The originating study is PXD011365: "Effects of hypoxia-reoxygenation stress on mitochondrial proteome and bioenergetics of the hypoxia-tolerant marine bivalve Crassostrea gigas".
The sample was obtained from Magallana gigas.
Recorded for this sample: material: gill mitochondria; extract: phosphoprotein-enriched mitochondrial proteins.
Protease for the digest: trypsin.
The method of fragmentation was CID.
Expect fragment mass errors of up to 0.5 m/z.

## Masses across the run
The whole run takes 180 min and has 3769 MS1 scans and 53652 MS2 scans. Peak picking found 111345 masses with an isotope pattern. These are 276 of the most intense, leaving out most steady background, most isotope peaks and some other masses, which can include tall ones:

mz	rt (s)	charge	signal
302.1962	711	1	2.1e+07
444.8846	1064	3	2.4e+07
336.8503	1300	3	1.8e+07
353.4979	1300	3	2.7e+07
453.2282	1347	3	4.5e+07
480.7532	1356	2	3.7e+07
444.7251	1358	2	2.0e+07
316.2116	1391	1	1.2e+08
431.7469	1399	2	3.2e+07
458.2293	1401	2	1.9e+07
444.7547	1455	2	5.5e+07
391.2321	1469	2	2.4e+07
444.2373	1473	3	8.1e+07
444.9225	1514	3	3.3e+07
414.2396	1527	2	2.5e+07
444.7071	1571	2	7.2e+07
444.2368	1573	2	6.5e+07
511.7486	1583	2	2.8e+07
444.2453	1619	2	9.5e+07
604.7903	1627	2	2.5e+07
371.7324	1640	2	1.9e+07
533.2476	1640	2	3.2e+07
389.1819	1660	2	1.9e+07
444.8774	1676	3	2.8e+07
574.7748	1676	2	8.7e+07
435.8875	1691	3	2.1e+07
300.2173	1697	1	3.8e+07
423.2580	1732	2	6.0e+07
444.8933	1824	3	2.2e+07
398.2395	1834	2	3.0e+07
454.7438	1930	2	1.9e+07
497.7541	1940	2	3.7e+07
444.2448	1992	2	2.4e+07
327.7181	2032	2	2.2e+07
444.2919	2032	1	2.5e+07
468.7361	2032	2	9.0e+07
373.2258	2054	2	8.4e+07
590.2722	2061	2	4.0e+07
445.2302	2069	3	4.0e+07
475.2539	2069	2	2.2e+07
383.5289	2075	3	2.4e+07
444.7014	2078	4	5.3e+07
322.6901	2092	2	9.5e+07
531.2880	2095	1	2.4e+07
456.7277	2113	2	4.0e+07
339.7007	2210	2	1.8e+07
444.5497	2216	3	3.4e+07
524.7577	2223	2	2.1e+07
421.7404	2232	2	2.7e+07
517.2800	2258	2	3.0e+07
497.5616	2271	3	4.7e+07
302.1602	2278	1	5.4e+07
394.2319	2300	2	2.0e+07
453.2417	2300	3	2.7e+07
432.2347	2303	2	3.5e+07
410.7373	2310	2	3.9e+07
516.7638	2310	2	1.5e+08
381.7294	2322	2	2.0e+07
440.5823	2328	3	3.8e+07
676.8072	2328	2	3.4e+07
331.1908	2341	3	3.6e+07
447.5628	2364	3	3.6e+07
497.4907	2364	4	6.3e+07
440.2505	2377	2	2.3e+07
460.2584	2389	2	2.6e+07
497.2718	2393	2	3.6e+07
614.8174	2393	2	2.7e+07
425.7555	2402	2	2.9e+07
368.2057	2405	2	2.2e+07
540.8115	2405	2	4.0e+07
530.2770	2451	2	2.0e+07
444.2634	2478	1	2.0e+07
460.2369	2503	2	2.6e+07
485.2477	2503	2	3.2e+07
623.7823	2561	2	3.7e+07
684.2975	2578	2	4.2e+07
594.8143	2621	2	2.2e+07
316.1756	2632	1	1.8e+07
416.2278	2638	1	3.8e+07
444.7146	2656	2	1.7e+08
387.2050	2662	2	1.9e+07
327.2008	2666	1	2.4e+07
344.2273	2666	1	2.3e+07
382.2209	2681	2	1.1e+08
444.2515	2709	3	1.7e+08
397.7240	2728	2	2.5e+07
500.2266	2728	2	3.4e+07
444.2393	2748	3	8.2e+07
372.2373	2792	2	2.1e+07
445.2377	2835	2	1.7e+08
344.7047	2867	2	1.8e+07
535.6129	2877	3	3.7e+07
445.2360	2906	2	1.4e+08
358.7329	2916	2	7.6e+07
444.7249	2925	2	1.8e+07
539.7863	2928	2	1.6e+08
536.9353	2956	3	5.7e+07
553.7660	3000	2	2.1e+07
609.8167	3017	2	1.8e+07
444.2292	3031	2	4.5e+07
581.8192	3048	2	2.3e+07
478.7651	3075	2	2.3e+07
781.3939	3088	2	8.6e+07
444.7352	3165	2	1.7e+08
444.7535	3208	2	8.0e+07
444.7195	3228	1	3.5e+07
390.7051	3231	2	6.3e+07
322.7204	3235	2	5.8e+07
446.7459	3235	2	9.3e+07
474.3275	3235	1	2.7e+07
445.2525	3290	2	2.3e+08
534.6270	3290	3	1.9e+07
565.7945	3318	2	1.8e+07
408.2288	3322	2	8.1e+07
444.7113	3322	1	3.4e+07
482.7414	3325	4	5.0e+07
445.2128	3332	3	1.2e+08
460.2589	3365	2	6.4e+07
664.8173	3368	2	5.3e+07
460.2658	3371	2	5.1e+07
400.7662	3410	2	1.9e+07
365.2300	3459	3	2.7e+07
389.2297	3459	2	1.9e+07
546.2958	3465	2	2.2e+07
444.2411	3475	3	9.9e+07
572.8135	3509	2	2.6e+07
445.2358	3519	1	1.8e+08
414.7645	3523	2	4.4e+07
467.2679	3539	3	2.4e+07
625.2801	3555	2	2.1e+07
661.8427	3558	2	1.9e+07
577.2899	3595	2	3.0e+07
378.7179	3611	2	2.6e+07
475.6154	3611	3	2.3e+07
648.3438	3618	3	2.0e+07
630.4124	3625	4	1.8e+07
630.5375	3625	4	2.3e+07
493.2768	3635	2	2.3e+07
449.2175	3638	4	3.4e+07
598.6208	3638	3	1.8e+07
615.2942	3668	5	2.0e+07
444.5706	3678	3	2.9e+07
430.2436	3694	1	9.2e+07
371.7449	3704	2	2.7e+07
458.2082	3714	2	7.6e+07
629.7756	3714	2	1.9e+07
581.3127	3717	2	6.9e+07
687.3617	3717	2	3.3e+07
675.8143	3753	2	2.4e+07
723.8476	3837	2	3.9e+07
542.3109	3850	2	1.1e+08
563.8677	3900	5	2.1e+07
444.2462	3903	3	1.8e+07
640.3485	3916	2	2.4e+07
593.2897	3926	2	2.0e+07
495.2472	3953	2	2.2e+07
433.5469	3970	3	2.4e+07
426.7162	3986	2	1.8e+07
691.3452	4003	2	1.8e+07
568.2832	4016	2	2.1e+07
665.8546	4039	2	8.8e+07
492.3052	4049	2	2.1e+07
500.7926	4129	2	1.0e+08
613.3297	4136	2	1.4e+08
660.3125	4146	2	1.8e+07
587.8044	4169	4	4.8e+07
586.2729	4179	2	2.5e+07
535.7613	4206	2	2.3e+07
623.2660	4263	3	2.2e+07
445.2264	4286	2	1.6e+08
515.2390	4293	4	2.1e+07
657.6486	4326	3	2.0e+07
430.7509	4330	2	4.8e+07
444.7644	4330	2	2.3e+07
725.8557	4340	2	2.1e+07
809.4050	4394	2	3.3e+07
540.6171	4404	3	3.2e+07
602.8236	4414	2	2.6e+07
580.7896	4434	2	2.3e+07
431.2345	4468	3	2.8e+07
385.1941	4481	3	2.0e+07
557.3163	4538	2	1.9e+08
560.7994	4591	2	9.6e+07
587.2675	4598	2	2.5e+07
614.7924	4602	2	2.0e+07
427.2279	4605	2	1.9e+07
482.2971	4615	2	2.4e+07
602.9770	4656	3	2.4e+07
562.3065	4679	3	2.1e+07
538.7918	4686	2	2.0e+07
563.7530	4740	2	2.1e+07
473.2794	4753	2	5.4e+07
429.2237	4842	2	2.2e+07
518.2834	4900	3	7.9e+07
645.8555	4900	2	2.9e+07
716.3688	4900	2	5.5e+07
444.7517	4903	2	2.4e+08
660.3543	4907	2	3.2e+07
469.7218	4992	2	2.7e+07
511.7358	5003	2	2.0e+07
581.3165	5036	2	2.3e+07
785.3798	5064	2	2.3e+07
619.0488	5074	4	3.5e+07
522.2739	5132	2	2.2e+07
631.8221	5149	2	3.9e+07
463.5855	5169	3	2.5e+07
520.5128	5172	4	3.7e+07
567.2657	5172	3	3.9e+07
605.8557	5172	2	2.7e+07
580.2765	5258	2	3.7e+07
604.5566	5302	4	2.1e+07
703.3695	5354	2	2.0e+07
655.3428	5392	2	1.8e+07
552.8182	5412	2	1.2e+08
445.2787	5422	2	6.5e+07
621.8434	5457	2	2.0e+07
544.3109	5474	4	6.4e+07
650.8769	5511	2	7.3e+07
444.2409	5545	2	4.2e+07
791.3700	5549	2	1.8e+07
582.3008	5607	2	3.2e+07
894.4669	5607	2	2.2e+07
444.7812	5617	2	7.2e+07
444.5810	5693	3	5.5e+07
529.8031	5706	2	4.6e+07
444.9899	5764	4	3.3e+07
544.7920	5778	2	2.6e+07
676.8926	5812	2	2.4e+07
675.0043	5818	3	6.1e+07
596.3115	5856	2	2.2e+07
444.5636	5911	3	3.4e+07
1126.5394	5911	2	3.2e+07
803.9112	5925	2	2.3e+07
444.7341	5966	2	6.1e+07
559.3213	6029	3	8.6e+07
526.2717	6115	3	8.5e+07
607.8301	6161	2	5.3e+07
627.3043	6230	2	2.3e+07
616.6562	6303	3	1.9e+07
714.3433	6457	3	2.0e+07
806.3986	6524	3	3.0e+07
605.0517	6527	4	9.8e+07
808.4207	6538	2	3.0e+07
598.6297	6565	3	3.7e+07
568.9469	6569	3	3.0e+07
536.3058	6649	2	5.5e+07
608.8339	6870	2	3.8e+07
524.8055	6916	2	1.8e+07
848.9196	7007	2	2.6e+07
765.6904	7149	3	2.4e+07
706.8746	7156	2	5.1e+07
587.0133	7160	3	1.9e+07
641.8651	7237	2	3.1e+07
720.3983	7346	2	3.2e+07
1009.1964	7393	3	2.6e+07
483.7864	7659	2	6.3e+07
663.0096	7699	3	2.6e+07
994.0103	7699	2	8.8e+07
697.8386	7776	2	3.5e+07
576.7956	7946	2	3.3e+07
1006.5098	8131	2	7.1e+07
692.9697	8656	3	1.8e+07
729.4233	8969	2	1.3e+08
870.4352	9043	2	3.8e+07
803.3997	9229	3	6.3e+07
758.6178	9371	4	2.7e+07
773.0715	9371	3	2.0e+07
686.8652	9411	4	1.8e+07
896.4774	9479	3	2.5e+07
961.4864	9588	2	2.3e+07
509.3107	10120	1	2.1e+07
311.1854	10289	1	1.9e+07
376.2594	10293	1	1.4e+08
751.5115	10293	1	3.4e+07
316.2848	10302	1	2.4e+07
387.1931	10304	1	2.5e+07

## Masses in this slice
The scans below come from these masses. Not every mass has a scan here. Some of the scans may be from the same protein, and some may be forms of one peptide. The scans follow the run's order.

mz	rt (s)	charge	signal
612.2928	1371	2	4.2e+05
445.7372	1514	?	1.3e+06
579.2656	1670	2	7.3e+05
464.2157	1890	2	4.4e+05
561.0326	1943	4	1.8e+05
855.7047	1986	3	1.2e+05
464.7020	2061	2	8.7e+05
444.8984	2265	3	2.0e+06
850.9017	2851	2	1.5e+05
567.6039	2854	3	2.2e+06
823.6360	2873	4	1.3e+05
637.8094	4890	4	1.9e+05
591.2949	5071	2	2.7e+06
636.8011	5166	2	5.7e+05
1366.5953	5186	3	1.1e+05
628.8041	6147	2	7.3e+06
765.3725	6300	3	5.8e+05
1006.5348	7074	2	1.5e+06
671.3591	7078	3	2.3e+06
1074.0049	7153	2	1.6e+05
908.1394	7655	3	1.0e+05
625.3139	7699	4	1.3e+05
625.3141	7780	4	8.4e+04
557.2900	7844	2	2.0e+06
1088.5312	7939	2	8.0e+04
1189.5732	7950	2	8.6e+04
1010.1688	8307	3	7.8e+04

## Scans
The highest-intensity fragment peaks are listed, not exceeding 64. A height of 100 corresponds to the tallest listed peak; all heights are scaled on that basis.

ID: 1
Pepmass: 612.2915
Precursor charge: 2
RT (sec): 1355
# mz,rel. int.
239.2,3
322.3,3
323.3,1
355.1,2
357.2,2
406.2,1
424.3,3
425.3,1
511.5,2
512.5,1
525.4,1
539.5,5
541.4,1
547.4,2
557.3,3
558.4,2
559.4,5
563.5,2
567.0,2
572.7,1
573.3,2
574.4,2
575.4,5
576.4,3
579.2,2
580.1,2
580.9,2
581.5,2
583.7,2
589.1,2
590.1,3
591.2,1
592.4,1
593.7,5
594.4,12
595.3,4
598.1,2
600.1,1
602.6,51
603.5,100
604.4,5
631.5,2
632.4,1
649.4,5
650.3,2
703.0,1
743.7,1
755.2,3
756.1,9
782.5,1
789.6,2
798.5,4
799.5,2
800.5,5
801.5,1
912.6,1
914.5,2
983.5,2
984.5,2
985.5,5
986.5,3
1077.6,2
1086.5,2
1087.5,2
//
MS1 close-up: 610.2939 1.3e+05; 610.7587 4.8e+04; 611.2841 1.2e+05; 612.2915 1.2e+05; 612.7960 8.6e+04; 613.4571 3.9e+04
Annotated peaks: no ion series assigned
Suggested sequence: unknown

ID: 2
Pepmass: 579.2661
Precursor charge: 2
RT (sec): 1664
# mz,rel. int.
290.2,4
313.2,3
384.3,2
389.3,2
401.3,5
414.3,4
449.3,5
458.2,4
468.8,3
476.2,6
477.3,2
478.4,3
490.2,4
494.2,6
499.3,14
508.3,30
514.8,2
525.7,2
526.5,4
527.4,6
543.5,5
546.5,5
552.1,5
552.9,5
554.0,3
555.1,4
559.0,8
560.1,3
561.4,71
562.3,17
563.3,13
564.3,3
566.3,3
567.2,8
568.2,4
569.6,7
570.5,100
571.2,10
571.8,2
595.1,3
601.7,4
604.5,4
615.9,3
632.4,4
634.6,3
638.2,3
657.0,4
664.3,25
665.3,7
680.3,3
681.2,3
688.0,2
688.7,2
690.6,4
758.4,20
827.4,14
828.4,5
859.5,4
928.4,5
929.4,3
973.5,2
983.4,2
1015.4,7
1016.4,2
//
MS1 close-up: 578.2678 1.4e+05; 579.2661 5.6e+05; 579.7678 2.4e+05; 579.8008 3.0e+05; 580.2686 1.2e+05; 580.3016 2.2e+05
Annotated peaks:
290.2 y2
389.3 y3
563.3 y4
664.3 y5
827.4 y6
928.4 y7
1015.4 y8
508.3 y8++
494.2 b5
983.4 b9
499.3 y8-H2O++
313.2 b4-H2O
476.2 b5-H2O
567.2 a6
570.5 p-H2O++
477.3 b5-H2O iso1
564.3 y4 iso1
665.3 y5 iso1
828.4 y6 iso1
929.4 y7 iso1
1016.4 y8 iso1
Suggested sequence: AASTYTC(pam)VDR
Conf.: very likely, 85%
Alternatives: something unlisted [long shot, 15%]
Protein: Short-chain collagen C4 (A0A8W8IHH6, Magallana gigas)

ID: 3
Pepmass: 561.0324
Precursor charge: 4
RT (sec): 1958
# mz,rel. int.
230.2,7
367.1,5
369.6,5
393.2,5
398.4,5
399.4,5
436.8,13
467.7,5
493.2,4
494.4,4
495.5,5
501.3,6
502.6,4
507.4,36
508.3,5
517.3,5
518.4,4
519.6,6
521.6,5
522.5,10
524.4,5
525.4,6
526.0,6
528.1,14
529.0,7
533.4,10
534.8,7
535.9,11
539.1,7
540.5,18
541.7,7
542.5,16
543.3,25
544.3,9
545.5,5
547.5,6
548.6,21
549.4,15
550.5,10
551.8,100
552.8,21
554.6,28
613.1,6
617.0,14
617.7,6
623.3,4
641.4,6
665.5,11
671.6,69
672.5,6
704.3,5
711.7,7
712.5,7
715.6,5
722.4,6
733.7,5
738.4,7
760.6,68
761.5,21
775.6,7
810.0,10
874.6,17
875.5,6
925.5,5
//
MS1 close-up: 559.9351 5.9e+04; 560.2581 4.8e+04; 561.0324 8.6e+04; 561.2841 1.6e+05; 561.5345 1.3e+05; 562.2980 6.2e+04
Annotated peaks:
436.8 y11+++
760.6 y13++
507.4 y13+++
810.0 y14++
540.5 y14+++
874.6 y15++
617.0 y16+++
671.6 y17+++
230.2 b2
393.2 b3
623.3 b5
722.4 b6
525.4 b9++
Suggested sequence: TKYTEVPDDEERSPPPKPR
Conf.: near certain, 99%
Protein: LEM domain-containing protein (A0A8W8LRI5, Magallana gigas)

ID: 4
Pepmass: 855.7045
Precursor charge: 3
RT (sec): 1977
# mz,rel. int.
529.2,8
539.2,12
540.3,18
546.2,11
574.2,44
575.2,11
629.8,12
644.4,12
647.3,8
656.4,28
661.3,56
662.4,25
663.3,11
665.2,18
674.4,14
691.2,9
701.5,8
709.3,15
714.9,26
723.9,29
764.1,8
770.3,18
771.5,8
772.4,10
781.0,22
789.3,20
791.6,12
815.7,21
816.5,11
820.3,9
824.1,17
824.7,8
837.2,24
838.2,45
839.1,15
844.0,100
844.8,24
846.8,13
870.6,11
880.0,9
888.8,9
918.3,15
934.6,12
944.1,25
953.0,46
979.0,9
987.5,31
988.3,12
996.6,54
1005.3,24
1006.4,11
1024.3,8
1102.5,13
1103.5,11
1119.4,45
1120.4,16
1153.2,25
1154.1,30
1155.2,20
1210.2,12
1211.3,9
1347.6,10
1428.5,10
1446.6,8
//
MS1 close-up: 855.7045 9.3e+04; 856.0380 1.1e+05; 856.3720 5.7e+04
Annotated peaks:
574.2 y5
661.3 y6
789.3 y7
918.3 y8
1005.3 y9
1119.4 y10
1154.1 y22++
1347.6 b13
674.4 b13++
1446.6 b14
723.9 b14++
781.0 b15++
824.7 b16++
888.8 b17++
953.0 b18++
996.6 b19++
1153.2 b22++
629.8 b12-H2O++
665.2 b13-H2O++
1428.5 b14-H2O
714.9 b14-H2O++
987.5 b19-H2O++
575.2 y5 iso1
662.4 y6 iso1
1006.4 y9 iso1
1120.4 y10 iso1
Suggested sequence: EEPTKDTSADDSAVNSEQSPTDNK
Conf.: very likely, 90%
Protein: Rieske domain-containing protein (A0A8W8KNR7, Magallana gigas)

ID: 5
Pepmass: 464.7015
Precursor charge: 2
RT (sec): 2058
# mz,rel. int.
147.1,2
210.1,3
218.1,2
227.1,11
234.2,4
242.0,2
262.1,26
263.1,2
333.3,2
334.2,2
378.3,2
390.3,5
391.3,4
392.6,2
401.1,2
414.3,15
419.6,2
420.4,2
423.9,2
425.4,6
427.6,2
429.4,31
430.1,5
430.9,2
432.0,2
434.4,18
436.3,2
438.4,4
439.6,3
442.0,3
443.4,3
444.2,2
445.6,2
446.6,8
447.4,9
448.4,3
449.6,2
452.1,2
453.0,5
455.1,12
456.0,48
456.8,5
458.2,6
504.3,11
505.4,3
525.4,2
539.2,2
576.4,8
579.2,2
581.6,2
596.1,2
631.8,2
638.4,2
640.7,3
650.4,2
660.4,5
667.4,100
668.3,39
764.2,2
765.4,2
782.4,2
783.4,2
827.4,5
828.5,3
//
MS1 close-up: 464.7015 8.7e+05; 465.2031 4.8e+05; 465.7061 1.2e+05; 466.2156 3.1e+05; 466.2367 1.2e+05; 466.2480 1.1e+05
Annotated peaks:
333.3 y2
390.3 y3
504.3 y4
667.4 y5
827.4 y6
414.3 y6++
262.1 b2
782.4 b6
650.4 y5-NH3
765.4 b6-NH3
234.2 a2
456.0 p-H2O++
505.4 y4 iso1
668.3 y5 iso1
828.5 y6 iso1
Suggested sequence: TC(cam)YNGWK
Conf.: near certain, 99%
Protein: Short-chain collagen C4 (A0A8W8IHH6, Magallana gigas)

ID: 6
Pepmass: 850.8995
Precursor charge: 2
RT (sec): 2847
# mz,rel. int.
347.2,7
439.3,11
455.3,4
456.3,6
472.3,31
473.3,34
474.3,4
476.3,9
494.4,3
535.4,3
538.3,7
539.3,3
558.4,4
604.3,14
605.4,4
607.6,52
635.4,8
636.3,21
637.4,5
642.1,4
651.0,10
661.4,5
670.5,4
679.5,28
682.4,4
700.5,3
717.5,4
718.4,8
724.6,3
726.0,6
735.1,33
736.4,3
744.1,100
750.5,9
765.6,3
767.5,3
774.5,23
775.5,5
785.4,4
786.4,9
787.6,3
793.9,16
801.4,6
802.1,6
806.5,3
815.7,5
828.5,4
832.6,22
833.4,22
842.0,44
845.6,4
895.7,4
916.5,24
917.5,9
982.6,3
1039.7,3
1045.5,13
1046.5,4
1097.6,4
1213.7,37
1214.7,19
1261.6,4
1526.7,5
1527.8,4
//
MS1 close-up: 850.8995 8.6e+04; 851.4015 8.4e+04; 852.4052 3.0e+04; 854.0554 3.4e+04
Annotated peaks:
439.3 y3
538.3 y4
724.6 y6
895.7 y8
982.6 y9
750.5 y14++
793.9 y15++
604.3 b6
718.4 b7
1261.6 b13
700.5 b7-H2O
1045.5 b11-H2O
539.3 y4 iso1
605.4 b6 iso1
Suggested sequence: LSAGC(cam)DNSGNSVVYTR with an M+1 precursor
Conf.: very likely, 90%
Alternatives: VDEGSPAEAAGLKEGDR [long shot, 5%]
More than one peptide fits the precursor and some of the fragments.
Protein: Short-chain collagen C4 (A0A8W8IHH6, Magallana gigas)

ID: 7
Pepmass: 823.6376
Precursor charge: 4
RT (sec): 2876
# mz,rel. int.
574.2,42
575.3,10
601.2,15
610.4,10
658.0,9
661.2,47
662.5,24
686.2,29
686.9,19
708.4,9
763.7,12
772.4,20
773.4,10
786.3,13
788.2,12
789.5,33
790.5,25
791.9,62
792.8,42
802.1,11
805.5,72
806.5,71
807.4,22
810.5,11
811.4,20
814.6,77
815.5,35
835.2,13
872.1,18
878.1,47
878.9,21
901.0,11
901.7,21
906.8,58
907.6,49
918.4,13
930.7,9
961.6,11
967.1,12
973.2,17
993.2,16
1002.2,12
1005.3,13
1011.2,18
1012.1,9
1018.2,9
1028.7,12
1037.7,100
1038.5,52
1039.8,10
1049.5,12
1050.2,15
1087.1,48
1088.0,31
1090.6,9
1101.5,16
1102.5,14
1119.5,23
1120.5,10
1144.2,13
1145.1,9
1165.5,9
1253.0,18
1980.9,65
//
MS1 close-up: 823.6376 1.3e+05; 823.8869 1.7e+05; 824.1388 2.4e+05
Against scan 4, the neutral mass is about 726.43 Da heavier. The peaks in common include that scan's y5, y6, y7, y8, y9 and y10. Moved by the same mass, divided by the ion's charge: scan 4's b13++ to 1037.7 (b20++ here), b14++ to 1087.1 (b21++ here), b15++ to 1144.2 (b22++ here).
Annotated peaks:
574.2 y5
661.2 y6
789.5 y7
918.4 y8
1005.3 y9
1119.5 y10
1980.9 y19
901.0 b17++
601.2 b17+++
1002.2 b19++
1037.7 b20++
1087.1 b21++
1144.2 b22++
878.1 b25+++
906.8 b26+++
1011.2 b29+++
1049.5 b30+++
772.4 y7-NH3
1101.5 y10-H2O
1165.5 b11-H2O
993.2 b19-H2O++
1028.7 b20-H2O++
575.3 y5 iso1
773.4 y7-NH3 iso1
1102.5 y10-H2O iso1
1120.5 y10 iso1
Suggested sequence: TSLPVTKEEPTKDTSADDSAVNSEQSPTDNK
Conf.: very likely, 90%
Protein: Rieske domain-containing protein (A0A8W8KNR7, Magallana gigas)

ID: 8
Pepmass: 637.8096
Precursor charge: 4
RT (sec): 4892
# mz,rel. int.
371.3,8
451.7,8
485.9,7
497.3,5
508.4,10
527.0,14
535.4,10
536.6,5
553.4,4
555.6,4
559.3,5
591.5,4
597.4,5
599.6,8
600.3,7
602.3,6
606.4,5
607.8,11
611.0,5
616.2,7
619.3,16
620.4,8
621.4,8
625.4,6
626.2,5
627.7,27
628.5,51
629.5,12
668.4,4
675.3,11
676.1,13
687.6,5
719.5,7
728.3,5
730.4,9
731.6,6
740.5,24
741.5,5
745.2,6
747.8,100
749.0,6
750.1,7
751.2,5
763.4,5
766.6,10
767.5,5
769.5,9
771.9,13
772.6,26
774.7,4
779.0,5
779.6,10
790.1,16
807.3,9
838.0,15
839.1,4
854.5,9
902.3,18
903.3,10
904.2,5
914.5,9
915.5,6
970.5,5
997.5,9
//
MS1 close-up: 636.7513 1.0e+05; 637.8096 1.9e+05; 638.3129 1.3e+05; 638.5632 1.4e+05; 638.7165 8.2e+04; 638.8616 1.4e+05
Annotated peaks:
597.4 y5
676.1 y12++
740.5 y13++
790.1 y14++
728.3 b6
970.5 b8
535.4 b9++
730.4 b12++
807.3 y7-NH3
Suggested sequence: SRNQLELEVENM(ox)GAHLNAYTSR
Conf.: near certain, 99%
Protein: Mitochondrial-processing peptidase subunit beta (A0A8W8LKQ2, Magallana gigas)

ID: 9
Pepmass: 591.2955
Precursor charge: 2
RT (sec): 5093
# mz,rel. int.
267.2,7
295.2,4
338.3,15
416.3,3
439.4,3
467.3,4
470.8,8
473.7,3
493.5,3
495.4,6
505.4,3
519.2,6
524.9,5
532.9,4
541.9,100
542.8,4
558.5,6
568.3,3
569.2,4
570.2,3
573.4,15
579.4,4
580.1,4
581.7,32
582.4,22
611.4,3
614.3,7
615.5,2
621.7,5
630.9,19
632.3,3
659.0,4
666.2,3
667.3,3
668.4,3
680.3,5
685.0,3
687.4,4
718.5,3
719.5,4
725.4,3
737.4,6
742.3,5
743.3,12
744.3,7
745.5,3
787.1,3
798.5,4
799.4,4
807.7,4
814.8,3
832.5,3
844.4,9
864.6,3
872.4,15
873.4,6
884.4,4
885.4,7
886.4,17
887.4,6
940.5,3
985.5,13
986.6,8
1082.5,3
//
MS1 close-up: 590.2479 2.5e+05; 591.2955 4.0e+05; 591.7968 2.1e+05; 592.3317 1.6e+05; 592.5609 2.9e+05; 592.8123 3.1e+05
Annotated peaks:
338.3 y2
467.3 y3
614.3 y4
743.3 y5
872.4 y6
985.5 y7
1082.5 y8
541.9 y8++
439.4 b4
568.3 b5
844.4 b7
725.4 y5-H2O
687.4 a6
615.5 y4 iso1
744.3 y5 iso1
873.4 y6 iso1
986.6 y7 iso1
Suggested sequence: VPLEEFEYR
Conf.: near certain, 99%
Protein: Mitochondrial-processing peptidase subunit beta (A0A8W8LKQ2, Magallana gigas)

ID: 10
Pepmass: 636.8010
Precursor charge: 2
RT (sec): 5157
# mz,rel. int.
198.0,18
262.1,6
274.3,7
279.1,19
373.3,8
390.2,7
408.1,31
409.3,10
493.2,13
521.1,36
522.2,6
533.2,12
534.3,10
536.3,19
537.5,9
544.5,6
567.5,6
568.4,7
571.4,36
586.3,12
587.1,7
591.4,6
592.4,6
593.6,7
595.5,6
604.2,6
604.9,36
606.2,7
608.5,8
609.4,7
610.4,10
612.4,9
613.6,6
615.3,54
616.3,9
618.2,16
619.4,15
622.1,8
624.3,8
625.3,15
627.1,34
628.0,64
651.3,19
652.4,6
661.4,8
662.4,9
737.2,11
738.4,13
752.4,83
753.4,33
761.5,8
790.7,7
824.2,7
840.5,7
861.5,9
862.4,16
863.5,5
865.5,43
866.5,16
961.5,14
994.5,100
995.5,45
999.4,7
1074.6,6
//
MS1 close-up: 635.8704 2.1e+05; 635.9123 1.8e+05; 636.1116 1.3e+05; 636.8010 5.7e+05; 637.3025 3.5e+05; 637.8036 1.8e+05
Annotated peaks:
274.3 y2
373.3 y3
536.3 y4
651.3 y5
752.4 y6
865.5 y7
994.5 y8
571.4 y9++
279.1 b2
408.1 b3
521.1 b4
622.1 b5
737.2 b6
999.4 b8
604.2 b5-H2O
493.2 a4
628.0 p-H2O++
409.3 b3 iso1
522.2 b4 iso1
652.4 y5 iso1
753.4 y6 iso1
866.5 y7 iso1
995.5 y8 iso1
Suggested sequence: MM(ox)EITDYVVR
Conf.: very likely, 90%
Alternatives: M(ox)MEITDYVVR [long shot, 5%]
Same sequence; the site is what is uncertain.
Protein: Mitochondrial-processing peptidase subunit beta (A0A8W8LKQ2, Magallana gigas)

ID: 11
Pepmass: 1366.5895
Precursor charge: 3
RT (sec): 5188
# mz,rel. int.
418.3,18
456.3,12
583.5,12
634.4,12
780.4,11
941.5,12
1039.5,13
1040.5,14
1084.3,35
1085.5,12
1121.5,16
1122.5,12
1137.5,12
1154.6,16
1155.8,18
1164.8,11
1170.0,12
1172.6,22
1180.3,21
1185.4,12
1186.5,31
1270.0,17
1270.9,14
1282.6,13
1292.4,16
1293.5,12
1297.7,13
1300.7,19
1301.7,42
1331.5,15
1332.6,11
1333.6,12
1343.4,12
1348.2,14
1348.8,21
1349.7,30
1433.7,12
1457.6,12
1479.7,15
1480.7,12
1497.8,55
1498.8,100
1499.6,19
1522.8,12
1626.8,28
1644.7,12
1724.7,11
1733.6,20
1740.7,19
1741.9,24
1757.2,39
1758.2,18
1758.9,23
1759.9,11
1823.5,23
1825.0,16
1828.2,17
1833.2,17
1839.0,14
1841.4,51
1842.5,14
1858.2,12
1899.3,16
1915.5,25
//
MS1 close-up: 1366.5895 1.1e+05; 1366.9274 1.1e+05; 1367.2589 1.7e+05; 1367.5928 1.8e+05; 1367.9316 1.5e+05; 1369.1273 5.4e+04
Annotated peaks:
418.3 y4
634.4 y6
1084.3 y10
1185.4 y11
1497.8 y14
1626.8 y15
1740.7 y16
1757.2 y33++
456.3 b4
1039.5 b9
1154.6 b10
1349.7 b25++
1457.6 b27++
1479.7 y14-H2O
1137.5 b10-NH3
1498.8 b28-H2O++
1480.7 y14-H2O iso1
Suggested sequence: KVEVEPEEVDDVDNSAASDLTDNEPSQTSM(ox)TDSEPSSK
Conf.: very likely, 90%
Protein: LEM domain-containing protein (A0A8W8LRI5, Magallana gigas)

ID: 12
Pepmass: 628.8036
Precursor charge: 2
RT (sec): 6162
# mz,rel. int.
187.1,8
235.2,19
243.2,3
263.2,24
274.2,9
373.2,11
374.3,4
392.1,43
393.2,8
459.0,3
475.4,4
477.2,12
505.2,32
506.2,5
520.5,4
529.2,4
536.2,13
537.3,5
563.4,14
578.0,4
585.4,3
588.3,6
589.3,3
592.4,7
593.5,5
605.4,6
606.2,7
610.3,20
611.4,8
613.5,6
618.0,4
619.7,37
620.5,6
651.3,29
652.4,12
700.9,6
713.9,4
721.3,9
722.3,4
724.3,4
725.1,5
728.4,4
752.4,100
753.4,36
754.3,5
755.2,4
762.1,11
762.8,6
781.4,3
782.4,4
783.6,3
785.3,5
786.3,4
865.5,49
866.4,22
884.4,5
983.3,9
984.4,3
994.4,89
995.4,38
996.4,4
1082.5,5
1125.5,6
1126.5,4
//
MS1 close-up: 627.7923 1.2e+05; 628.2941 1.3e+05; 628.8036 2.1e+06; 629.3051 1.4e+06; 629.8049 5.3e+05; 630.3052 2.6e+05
Against scan 10, this peptide measures about 15.99 Da lighter. Recurring here: scan 10's y2, y3, y4, y5, y6, y7 and y8. Moved by the same mass: that scan's b2 to 263.2, b3 to 392.1, b4 to 505.2, b5 to 606.2, b6 to 721.3.
Annotated peaks:
274.2 y2
373.2 y3
536.2 y4
651.3 y5
752.4 y6
865.5 y7
994.4 y8
1125.5 y9
563.4 y9++
263.2 b2
392.1 b3
505.2 b4
606.2 b5
721.3 b6
884.4 b7
983.3 b8
1082.5 b9
588.3 b5-H2O
235.2 a2
477.2 a4
619.7 p-H2O++
393.2 b3 iso1
506.2 b4 iso1
537.3 y4 iso1
589.3 b5-H2O iso1
652.4 y5 iso1
722.3 b6 iso1
753.4 y6 iso1
866.4 y7 iso1
984.4 b8 iso1
995.4 y8 iso1
1126.5 y9 iso1
Suggested sequence: MMEITDYVVR
Conf.: near certain, 99%
Protein: Mitochondrial-processing peptidase subunit beta (A0A8W8LKQ2, Magallana gigas)

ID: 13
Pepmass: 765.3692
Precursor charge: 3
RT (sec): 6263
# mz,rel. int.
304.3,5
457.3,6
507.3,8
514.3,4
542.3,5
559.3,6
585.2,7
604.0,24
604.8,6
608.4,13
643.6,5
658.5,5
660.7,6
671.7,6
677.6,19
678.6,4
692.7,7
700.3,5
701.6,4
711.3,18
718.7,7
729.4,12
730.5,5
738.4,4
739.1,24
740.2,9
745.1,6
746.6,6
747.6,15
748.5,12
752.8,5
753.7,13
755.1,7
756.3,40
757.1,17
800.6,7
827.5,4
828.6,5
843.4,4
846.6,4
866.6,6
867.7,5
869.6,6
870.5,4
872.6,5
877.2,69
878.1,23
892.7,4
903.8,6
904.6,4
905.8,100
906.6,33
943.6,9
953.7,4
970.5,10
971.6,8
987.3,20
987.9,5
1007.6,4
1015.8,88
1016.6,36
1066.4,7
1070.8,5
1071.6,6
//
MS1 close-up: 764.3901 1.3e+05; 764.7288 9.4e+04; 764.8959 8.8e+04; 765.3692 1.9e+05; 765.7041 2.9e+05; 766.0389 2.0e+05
Annotated peaks: no ion series assigned
Suggested sequence: no peptide assigned

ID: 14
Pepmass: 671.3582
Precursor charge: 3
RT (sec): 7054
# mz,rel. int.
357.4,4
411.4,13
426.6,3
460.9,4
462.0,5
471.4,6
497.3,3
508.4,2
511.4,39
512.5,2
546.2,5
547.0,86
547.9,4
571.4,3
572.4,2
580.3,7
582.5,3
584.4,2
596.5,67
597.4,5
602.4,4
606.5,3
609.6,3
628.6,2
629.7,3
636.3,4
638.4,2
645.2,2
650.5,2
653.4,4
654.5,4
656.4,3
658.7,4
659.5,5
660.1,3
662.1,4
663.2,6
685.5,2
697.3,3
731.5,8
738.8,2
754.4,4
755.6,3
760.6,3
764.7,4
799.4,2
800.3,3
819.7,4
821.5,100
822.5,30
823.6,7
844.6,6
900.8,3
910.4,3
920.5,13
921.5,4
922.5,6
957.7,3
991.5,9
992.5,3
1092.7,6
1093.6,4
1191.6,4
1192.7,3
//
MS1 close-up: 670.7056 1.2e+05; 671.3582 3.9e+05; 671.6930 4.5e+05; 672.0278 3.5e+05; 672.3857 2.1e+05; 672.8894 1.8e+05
Annotated peaks:
821.5 y7
411.4 y7++
920.5 y8
991.5 y9
584.4 b6
697.3 b7
754.4 b8
922.5 b10
511.4 b11++
1092.7 b12
547.0 b12++
1191.6 b13
596.5 b13++
822.5 y7 iso1
921.5 y8 iso1
992.5 y9 iso1
1093.6 b12 iso1
1192.7 b13 iso1
Suggested sequence: C(cam)PALAAIGPAVAVPDYASLR
Conf.: very likely, 90%
Protein: Mitochondrial-processing peptidase subunit beta (A0A8W8LKQ2, Magallana gigas)

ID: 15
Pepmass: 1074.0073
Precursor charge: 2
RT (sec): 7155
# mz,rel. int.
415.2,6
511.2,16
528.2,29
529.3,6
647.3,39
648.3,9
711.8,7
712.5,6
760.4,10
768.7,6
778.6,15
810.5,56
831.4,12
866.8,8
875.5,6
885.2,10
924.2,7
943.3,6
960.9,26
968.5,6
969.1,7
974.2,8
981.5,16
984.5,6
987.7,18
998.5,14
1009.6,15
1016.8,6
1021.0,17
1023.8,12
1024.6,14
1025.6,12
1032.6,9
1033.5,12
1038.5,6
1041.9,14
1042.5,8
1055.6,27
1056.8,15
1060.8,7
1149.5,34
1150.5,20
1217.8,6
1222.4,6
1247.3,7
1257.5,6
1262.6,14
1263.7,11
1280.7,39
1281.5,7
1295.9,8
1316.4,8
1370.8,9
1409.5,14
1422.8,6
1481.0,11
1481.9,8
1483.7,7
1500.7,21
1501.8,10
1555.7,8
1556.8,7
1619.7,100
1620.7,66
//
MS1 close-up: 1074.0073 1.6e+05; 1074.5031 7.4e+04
Annotated peaks:
647.3 y5
760.4 y6
831.4 y7
1149.5 y10
1262.6 y11
1409.5 y12
1619.7 y14
810.5 y14++
415.2 b4
528.2 b5
998.5 b9
1055.6 b10
1500.7 b14
511.2 b5-NH3
1038.5 b10-NH3
1483.7 b14-NH3
981.5 y17++ or b9-NH3
529.3 b5 iso1
648.3 y5 iso1
1150.5 y10 iso1
1263.7 y11 iso1
1501.8 b14 iso1
1620.7 y14 iso1
Suggested sequence: NADNIPLM(ox)IGNM(ox)AIGNWDR
Conf.: near certain, 99%
Protein: Mitochondrial-processing peptidase subunit beta (A0A8W8LKQ2, Magallana gigas)

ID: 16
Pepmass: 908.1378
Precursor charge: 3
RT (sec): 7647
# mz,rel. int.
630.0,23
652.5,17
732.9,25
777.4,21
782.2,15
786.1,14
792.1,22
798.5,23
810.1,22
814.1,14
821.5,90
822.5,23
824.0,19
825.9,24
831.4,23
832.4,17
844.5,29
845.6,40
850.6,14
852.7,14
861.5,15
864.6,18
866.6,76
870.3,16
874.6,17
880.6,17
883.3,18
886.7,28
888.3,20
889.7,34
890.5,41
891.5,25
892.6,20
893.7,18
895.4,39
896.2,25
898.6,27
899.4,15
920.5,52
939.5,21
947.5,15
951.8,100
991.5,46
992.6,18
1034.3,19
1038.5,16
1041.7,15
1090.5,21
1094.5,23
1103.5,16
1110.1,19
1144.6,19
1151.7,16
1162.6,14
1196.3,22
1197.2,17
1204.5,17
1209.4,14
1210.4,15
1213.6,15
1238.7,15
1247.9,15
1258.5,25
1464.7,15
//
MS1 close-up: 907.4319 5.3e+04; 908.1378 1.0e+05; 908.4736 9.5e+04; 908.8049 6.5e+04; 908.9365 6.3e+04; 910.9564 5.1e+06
Against scan 14, this peptide measures about 710.34 Da heavier. Shared peaks include scan 14's y7, y8 and y9. Moved by the same mass, divided by the ion's charge: that scan's b8 to 1464.7 (b13 here), b11++ to 866.6 (b16++ here), b13++ to 951.8 (b18++ here).
Annotated peaks:
821.5 y7
920.5 y8
991.5 y9
1090.5 y10
1258.5 y12
630.0 y12++
786.1 y16++
1464.7 b13
732.9 b13++
866.6 b16++
951.8 b18++
1144.6 y11-NH3
822.5 y7 iso1
992.6 y9 iso1
Suggested sequence: YIYDRC(cam)PALAAIGPAVAVPDYASLR
Conf.: very likely, 90%
Protein: Mitochondrial-processing peptidase subunit beta (A0A8W8LKQ2, Magallana gigas)

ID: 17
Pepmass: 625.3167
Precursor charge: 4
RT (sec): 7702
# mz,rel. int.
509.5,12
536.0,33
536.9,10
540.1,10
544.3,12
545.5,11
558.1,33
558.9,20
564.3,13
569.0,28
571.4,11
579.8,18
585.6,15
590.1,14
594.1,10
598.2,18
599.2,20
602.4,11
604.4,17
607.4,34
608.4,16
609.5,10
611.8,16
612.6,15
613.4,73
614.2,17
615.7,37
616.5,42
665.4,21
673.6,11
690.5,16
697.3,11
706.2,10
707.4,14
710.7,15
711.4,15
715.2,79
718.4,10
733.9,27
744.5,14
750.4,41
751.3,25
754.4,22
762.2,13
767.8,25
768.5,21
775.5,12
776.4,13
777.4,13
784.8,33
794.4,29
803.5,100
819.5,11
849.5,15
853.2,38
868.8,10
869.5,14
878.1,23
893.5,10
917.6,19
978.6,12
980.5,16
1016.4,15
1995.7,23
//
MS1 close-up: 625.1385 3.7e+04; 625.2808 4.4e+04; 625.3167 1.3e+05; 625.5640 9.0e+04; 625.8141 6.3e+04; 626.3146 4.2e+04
Annotated peaks:
564.3 y4
665.4 y5
794.4 y6
893.5 y7
878.1 y15++
613.4 b5
744.5 b6
558.1 b9++
711.4 b12++
767.8 b13++
803.5 b14++
536.0 b14+++
853.2 b15++
917.6 b16++
784.8 b20+++
776.4 y6-H2O
614.2 b5 iso1
Suggested sequence: IRDDLMPLC(cam)HVALAVETC(pam)GWK
Conf.: likely, 70%
Alternatives: something unlisted [long shot, 30%]
Protein: Mitochondrial-processing peptidase subunit beta (A0A8W8LKQ2, Magallana gigas), if the peptide is right

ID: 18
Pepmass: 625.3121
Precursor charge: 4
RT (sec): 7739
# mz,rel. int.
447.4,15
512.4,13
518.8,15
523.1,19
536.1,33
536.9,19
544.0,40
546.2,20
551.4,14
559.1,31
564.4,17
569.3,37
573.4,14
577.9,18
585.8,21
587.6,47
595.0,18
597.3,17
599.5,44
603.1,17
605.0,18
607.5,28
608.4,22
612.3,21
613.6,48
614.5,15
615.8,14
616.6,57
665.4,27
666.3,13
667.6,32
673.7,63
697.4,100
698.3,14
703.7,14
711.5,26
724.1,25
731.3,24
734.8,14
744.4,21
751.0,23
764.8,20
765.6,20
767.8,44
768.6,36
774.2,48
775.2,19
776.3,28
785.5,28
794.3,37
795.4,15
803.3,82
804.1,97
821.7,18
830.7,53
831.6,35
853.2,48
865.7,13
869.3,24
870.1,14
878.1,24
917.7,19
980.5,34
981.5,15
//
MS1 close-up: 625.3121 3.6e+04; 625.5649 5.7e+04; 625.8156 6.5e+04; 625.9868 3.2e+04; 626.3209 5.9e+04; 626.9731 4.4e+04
Annotated peaks:
564.4 y4
665.4 y5
794.3 y6
878.1 y15++
744.4 b6
711.5 b12++
767.8 b13++
803.3 b14++
536.1 b14+++
853.2 b15++
569.3 b15+++
917.7 b16++
666.3 y5 iso1
795.4 y6 iso1
Suggested sequence: IRDDLMPLC(cam)HVALAVETC(pam)GWK
Conf.: very likely, 85%
Alternatives: something unlisted [long shot, 15%]
Protein: Mitochondrial-processing peptidase subunit beta (A0A8W8LKQ2, Magallana gigas)

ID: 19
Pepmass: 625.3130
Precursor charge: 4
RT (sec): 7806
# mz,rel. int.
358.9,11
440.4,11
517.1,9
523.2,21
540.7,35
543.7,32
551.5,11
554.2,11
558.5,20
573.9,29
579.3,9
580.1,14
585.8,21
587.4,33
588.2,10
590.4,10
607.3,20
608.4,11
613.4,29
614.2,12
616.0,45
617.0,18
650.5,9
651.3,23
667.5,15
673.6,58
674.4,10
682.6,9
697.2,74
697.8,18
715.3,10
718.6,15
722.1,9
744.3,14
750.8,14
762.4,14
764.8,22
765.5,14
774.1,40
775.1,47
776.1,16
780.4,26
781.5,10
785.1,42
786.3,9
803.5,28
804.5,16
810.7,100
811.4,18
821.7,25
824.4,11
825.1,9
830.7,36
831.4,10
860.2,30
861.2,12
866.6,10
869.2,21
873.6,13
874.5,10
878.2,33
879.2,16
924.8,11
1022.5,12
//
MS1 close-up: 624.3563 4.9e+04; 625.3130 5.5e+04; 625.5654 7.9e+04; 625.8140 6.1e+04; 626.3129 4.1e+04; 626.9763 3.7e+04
Annotated peaks:
651.3 y5
780.4 y6
878.2 y15++
613.4 b5
744.3 b6
718.6 b12++
775.1 b13++
810.7 b14++
540.7 b14+++
860.2 b15++
924.8 b16++
785.1 b20+++
762.4 y6-H2O
781.5 y6 iso1
Suggested sequence: IRDDLMPLC(pam)HVALAVETC(cam)GWK
Conf.: likely, 70%
Alternatives: something unlisted [long shot, 30%]
Protein: Mitochondrial-processing peptidase subunit beta (A0A8W8LKQ2, Magallana gigas), if the peptide is right

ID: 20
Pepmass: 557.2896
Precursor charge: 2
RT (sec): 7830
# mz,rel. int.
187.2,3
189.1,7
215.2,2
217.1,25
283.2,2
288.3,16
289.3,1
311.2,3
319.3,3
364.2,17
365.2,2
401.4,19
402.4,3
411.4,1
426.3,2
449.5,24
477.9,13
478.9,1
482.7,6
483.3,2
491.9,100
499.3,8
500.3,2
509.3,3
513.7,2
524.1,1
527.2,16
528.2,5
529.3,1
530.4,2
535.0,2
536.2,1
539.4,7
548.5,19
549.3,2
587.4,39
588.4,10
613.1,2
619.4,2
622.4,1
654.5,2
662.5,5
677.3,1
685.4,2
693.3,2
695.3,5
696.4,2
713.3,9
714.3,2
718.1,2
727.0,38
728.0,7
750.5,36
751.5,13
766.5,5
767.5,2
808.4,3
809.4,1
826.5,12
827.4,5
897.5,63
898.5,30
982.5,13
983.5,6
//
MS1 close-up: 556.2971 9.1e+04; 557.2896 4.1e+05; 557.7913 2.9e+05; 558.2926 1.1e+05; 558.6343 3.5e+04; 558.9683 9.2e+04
Annotated peaks:
288.3 y2
401.4 y3
587.4 y4
750.5 y5
897.5 y6
449.5 y6++
217.1 b2
364.2 b3
527.2 b4
713.3 b5
826.5 b6
982.5 b7
491.9 b7++
509.3 b4-H2O
695.3 b5-H2O
808.4 b6-H2O
189.1 a2
499.3 a4
548.5 p-H2O++
365.2 b3 iso1
402.4 y3 iso1
528.2 b4 iso1
588.4 y4 iso1
696.4 b5-H2O iso1
714.3 b5 iso1
751.5 y5 iso1
809.4 b6-H2O iso1
827.4 b6 iso1
898.5 y6 iso1
983.5 b7 iso1
Suggested sequence: SEFYWLRL
Conf.: near certain, 99%
Protein: Mitochondrial-processing peptidase subunit beta (A0A8W8LKQ2, Magallana gigas)

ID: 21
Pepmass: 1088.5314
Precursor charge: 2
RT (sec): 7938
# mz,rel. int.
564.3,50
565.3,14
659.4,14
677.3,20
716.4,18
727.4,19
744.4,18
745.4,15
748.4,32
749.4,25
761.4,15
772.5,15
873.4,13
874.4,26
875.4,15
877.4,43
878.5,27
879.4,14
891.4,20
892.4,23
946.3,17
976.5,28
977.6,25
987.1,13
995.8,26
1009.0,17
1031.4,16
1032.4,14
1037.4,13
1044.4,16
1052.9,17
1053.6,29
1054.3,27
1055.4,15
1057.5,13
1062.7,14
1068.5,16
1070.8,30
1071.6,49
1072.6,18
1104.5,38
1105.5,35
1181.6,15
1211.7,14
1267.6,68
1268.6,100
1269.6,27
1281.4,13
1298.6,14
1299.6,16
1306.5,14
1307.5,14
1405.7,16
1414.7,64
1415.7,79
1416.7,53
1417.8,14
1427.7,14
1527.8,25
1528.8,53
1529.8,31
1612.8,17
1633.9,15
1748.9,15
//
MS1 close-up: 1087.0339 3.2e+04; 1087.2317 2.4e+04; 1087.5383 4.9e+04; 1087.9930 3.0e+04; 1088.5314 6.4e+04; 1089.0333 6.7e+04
Annotated peaks:
564.3 y5
677.3 y6
748.4 y7
877.4 y8
976.5 y9
1104.5 y10
1267.6 y11
1414.7 y12
1527.8 y13
874.4 y15++
761.4 b7
1071.6 b9
1298.6 b11
1427.7 b12
659.4 y6-H2O
744.4 b7-NH3
891.4 b8-NH3
1181.6 b10-H2O
565.3 y5 iso1
878.5 y8 iso1
1072.6 b9 iso1
Suggested sequence: ANQNGYLFYQVEAIC(cam)GSLK with an M+1 precursor
Conf.: very likely, 85%
Alternatives: ANQN(deam)GYLFYQVEAIC(cam)GSLK [long shot, 10%]
Deamidation and a 13C precursor both add about 1 Da.
Protein: Short-chain collagen C4 (A0A8W8IHH6, Magallana gigas)

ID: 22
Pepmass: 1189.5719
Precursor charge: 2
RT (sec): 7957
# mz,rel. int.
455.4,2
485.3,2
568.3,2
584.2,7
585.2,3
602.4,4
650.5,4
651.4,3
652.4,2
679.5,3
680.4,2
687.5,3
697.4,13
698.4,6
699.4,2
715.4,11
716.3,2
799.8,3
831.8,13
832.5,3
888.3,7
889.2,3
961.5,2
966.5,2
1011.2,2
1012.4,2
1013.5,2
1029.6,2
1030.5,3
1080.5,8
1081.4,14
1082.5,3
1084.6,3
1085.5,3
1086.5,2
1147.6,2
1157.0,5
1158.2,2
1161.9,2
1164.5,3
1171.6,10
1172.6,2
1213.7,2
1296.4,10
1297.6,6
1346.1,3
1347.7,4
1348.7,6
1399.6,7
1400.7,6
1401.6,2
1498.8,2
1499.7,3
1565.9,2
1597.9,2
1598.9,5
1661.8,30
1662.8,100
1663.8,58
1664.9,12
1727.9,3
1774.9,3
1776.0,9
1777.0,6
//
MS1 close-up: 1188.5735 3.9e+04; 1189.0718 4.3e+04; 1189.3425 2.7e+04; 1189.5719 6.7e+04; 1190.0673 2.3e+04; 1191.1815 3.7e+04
Annotated peaks: no ion series assigned
Suggested sequence: no peptide assigned

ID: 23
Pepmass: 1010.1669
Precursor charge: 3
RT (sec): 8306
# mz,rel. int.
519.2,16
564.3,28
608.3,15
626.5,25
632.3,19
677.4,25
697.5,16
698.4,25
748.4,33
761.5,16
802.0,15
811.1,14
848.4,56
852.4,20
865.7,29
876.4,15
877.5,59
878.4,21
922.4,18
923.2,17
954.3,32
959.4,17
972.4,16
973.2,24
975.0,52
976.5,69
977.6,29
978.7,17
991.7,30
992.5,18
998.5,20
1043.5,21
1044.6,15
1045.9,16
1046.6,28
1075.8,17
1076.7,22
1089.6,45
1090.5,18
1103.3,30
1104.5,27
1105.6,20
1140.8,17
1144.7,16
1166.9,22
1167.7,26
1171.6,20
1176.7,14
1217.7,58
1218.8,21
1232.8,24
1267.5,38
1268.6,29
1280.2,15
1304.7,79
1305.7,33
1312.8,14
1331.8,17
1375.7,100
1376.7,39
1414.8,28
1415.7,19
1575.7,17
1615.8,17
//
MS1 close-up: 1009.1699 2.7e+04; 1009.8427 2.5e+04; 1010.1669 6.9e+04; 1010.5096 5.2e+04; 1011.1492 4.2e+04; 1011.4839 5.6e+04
Annotated peaks:
564.3 y5
677.4 y6
748.4 y7
877.5 y8
976.5 y9
1104.5 y10
1267.5 y11
1414.8 y12
1076.7 b20++
1176.7 b22++
608.3 b6-H2O
1167.7 b22-H2O++
878.4 y8 iso1
977.6 y9 iso1
1105.6 y10 iso1
1268.6 y11 iso1
1415.7 y12 iso1
Suggested sequence: KPDVADGGIANQDGYLFYQVEAIC(cam)GSLK
Conf.: very likely, 90%
Protein: a variant or close relative of Short-chain collagen C4 (A0A8W8IHH6, Magallana gigas)

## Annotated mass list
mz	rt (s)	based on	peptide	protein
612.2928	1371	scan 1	unlabelled	-
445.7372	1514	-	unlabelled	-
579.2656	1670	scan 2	AASTYTC(pam)VDR	Short-chain collagen C4 (A0A8W8IHH6)
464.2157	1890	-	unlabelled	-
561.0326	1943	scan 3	TKYTEVPDDEERSPPPKPR	LEM domain-containing protein (A0A8W8LRI5)
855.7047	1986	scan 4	EEPTKDTSADDSAVNSEQSPTDNK	Rieske domain-containing protein (A0A8W8KNR7)
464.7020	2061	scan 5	TC(cam)YNGWK	Short-chain collagen C4 (A0A8W8IHH6)
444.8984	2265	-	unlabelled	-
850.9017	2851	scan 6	LSAGC(cam)DNSGNSVVYTR with an M+1 precursor	Short-chain collagen C4 (A0A8W8IHH6)
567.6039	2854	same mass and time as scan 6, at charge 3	LSAGC(cam)DNSGNSVVYTR with an M+1 precursor	Short-chain collagen C4 (A0A8W8IHH6)
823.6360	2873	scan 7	TSLPVTKEEPTKDTSADDSAVNSEQSPTDNK	Rieske domain-containing protein (A0A8W8KNR7)
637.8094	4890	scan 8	SRNQLELEVENM(ox)GAHLNAYTSR	Mitochondrial-processing peptidase subunit beta (A0A8W8LKQ2)
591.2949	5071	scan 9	VPLEEFEYR	Mitochondrial-processing peptidase subunit beta (A0A8W8LKQ2)
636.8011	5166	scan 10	MM(ox)EITDYVVR (site uncertain)	Mitochondrial-processing peptidase subunit beta (A0A8W8LKQ2)
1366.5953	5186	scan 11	KVEVEPEEVDDVDNSAASDLTDNEPSQTSM(ox)TDSEPSSK	LEM domain-containing protein (A0A8W8LRI5)
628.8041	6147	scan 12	MMEITDYVVR	Mitochondrial-processing peptidase subunit beta (A0A8W8LKQ2)
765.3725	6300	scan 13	unlabelled	-
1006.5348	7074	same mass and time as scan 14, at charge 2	C(cam)PALAAIGPAVAVPDYASLR	Mitochondrial-processing peptidase subunit beta (A0A8W8LKQ2)
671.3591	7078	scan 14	C(cam)PALAAIGPAVAVPDYASLR	Mitochondrial-processing peptidase subunit beta (A0A8W8LKQ2)
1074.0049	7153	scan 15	NADNIPLM(ox)IGNM(ox)AIGNWDR	Mitochondrial-processing peptidase subunit beta (A0A8W8LKQ2)
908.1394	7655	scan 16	YIYDRC(cam)PALAAIGPAVAVPDYASLR	Mitochondrial-processing peptidase subunit beta (A0A8W8LKQ2)
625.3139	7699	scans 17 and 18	IRDDLMPLC(cam)HVALAVETC(pam)GWK	Mitochondrial-processing peptidase subunit beta (A0A8W8LKQ2)
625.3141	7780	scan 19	IRDDLMPLC(pam)HVALAVETC(cam)GWK (uncertain)	Mitochondrial-processing peptidase subunit beta (A0A8W8LKQ2), if the peptide is right
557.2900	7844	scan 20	SEFYWLRL	Mitochondrial-processing peptidase subunit beta (A0A8W8LKQ2)
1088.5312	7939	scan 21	ANQNGYLFYQVEAIC(cam)GSLK with an M+1 precursor	Short-chain collagen C4 (A0A8W8IHH6)
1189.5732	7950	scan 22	unlabelled	-
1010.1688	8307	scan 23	KPDVADGGIANQDGYLFYQVEAIC(cam)GSLK	a variant or close relative of Short-chain collagen C4 (A0A8W8IHH6)

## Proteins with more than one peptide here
- Scans 2, 5, 6, 21 and 23: 5 peptides of Short-chain collagen C4 (A0A8W8IHH6, Magallana gigas) or of its close relatives.
- Scans 3 and 11: 2 peptides of LEM domain-containing protein (A0A8W8LRI5, Magallana gigas). These scans cover residues 56-74 and 85-122 of its 164 residues.
- Scans 4 and 7: 2 peptides of Rieske domain-containing protein (A0A8W8KNR7, Magallana gigas). These scans cover residues 60-90 of its 829 residues.
- Scans 8, 9, 10, 12, 14, 15, 16, 18 and 20: 8 peptides of Mitochondrial-processing peptidase subunit beta (A0A8W8LKQ2, Magallana gigas). These scans cover residues 100-121, 275-314, 363-372, 422-430 and 446-478 of its 478 residues. Scans 17 and 19 may belong here too.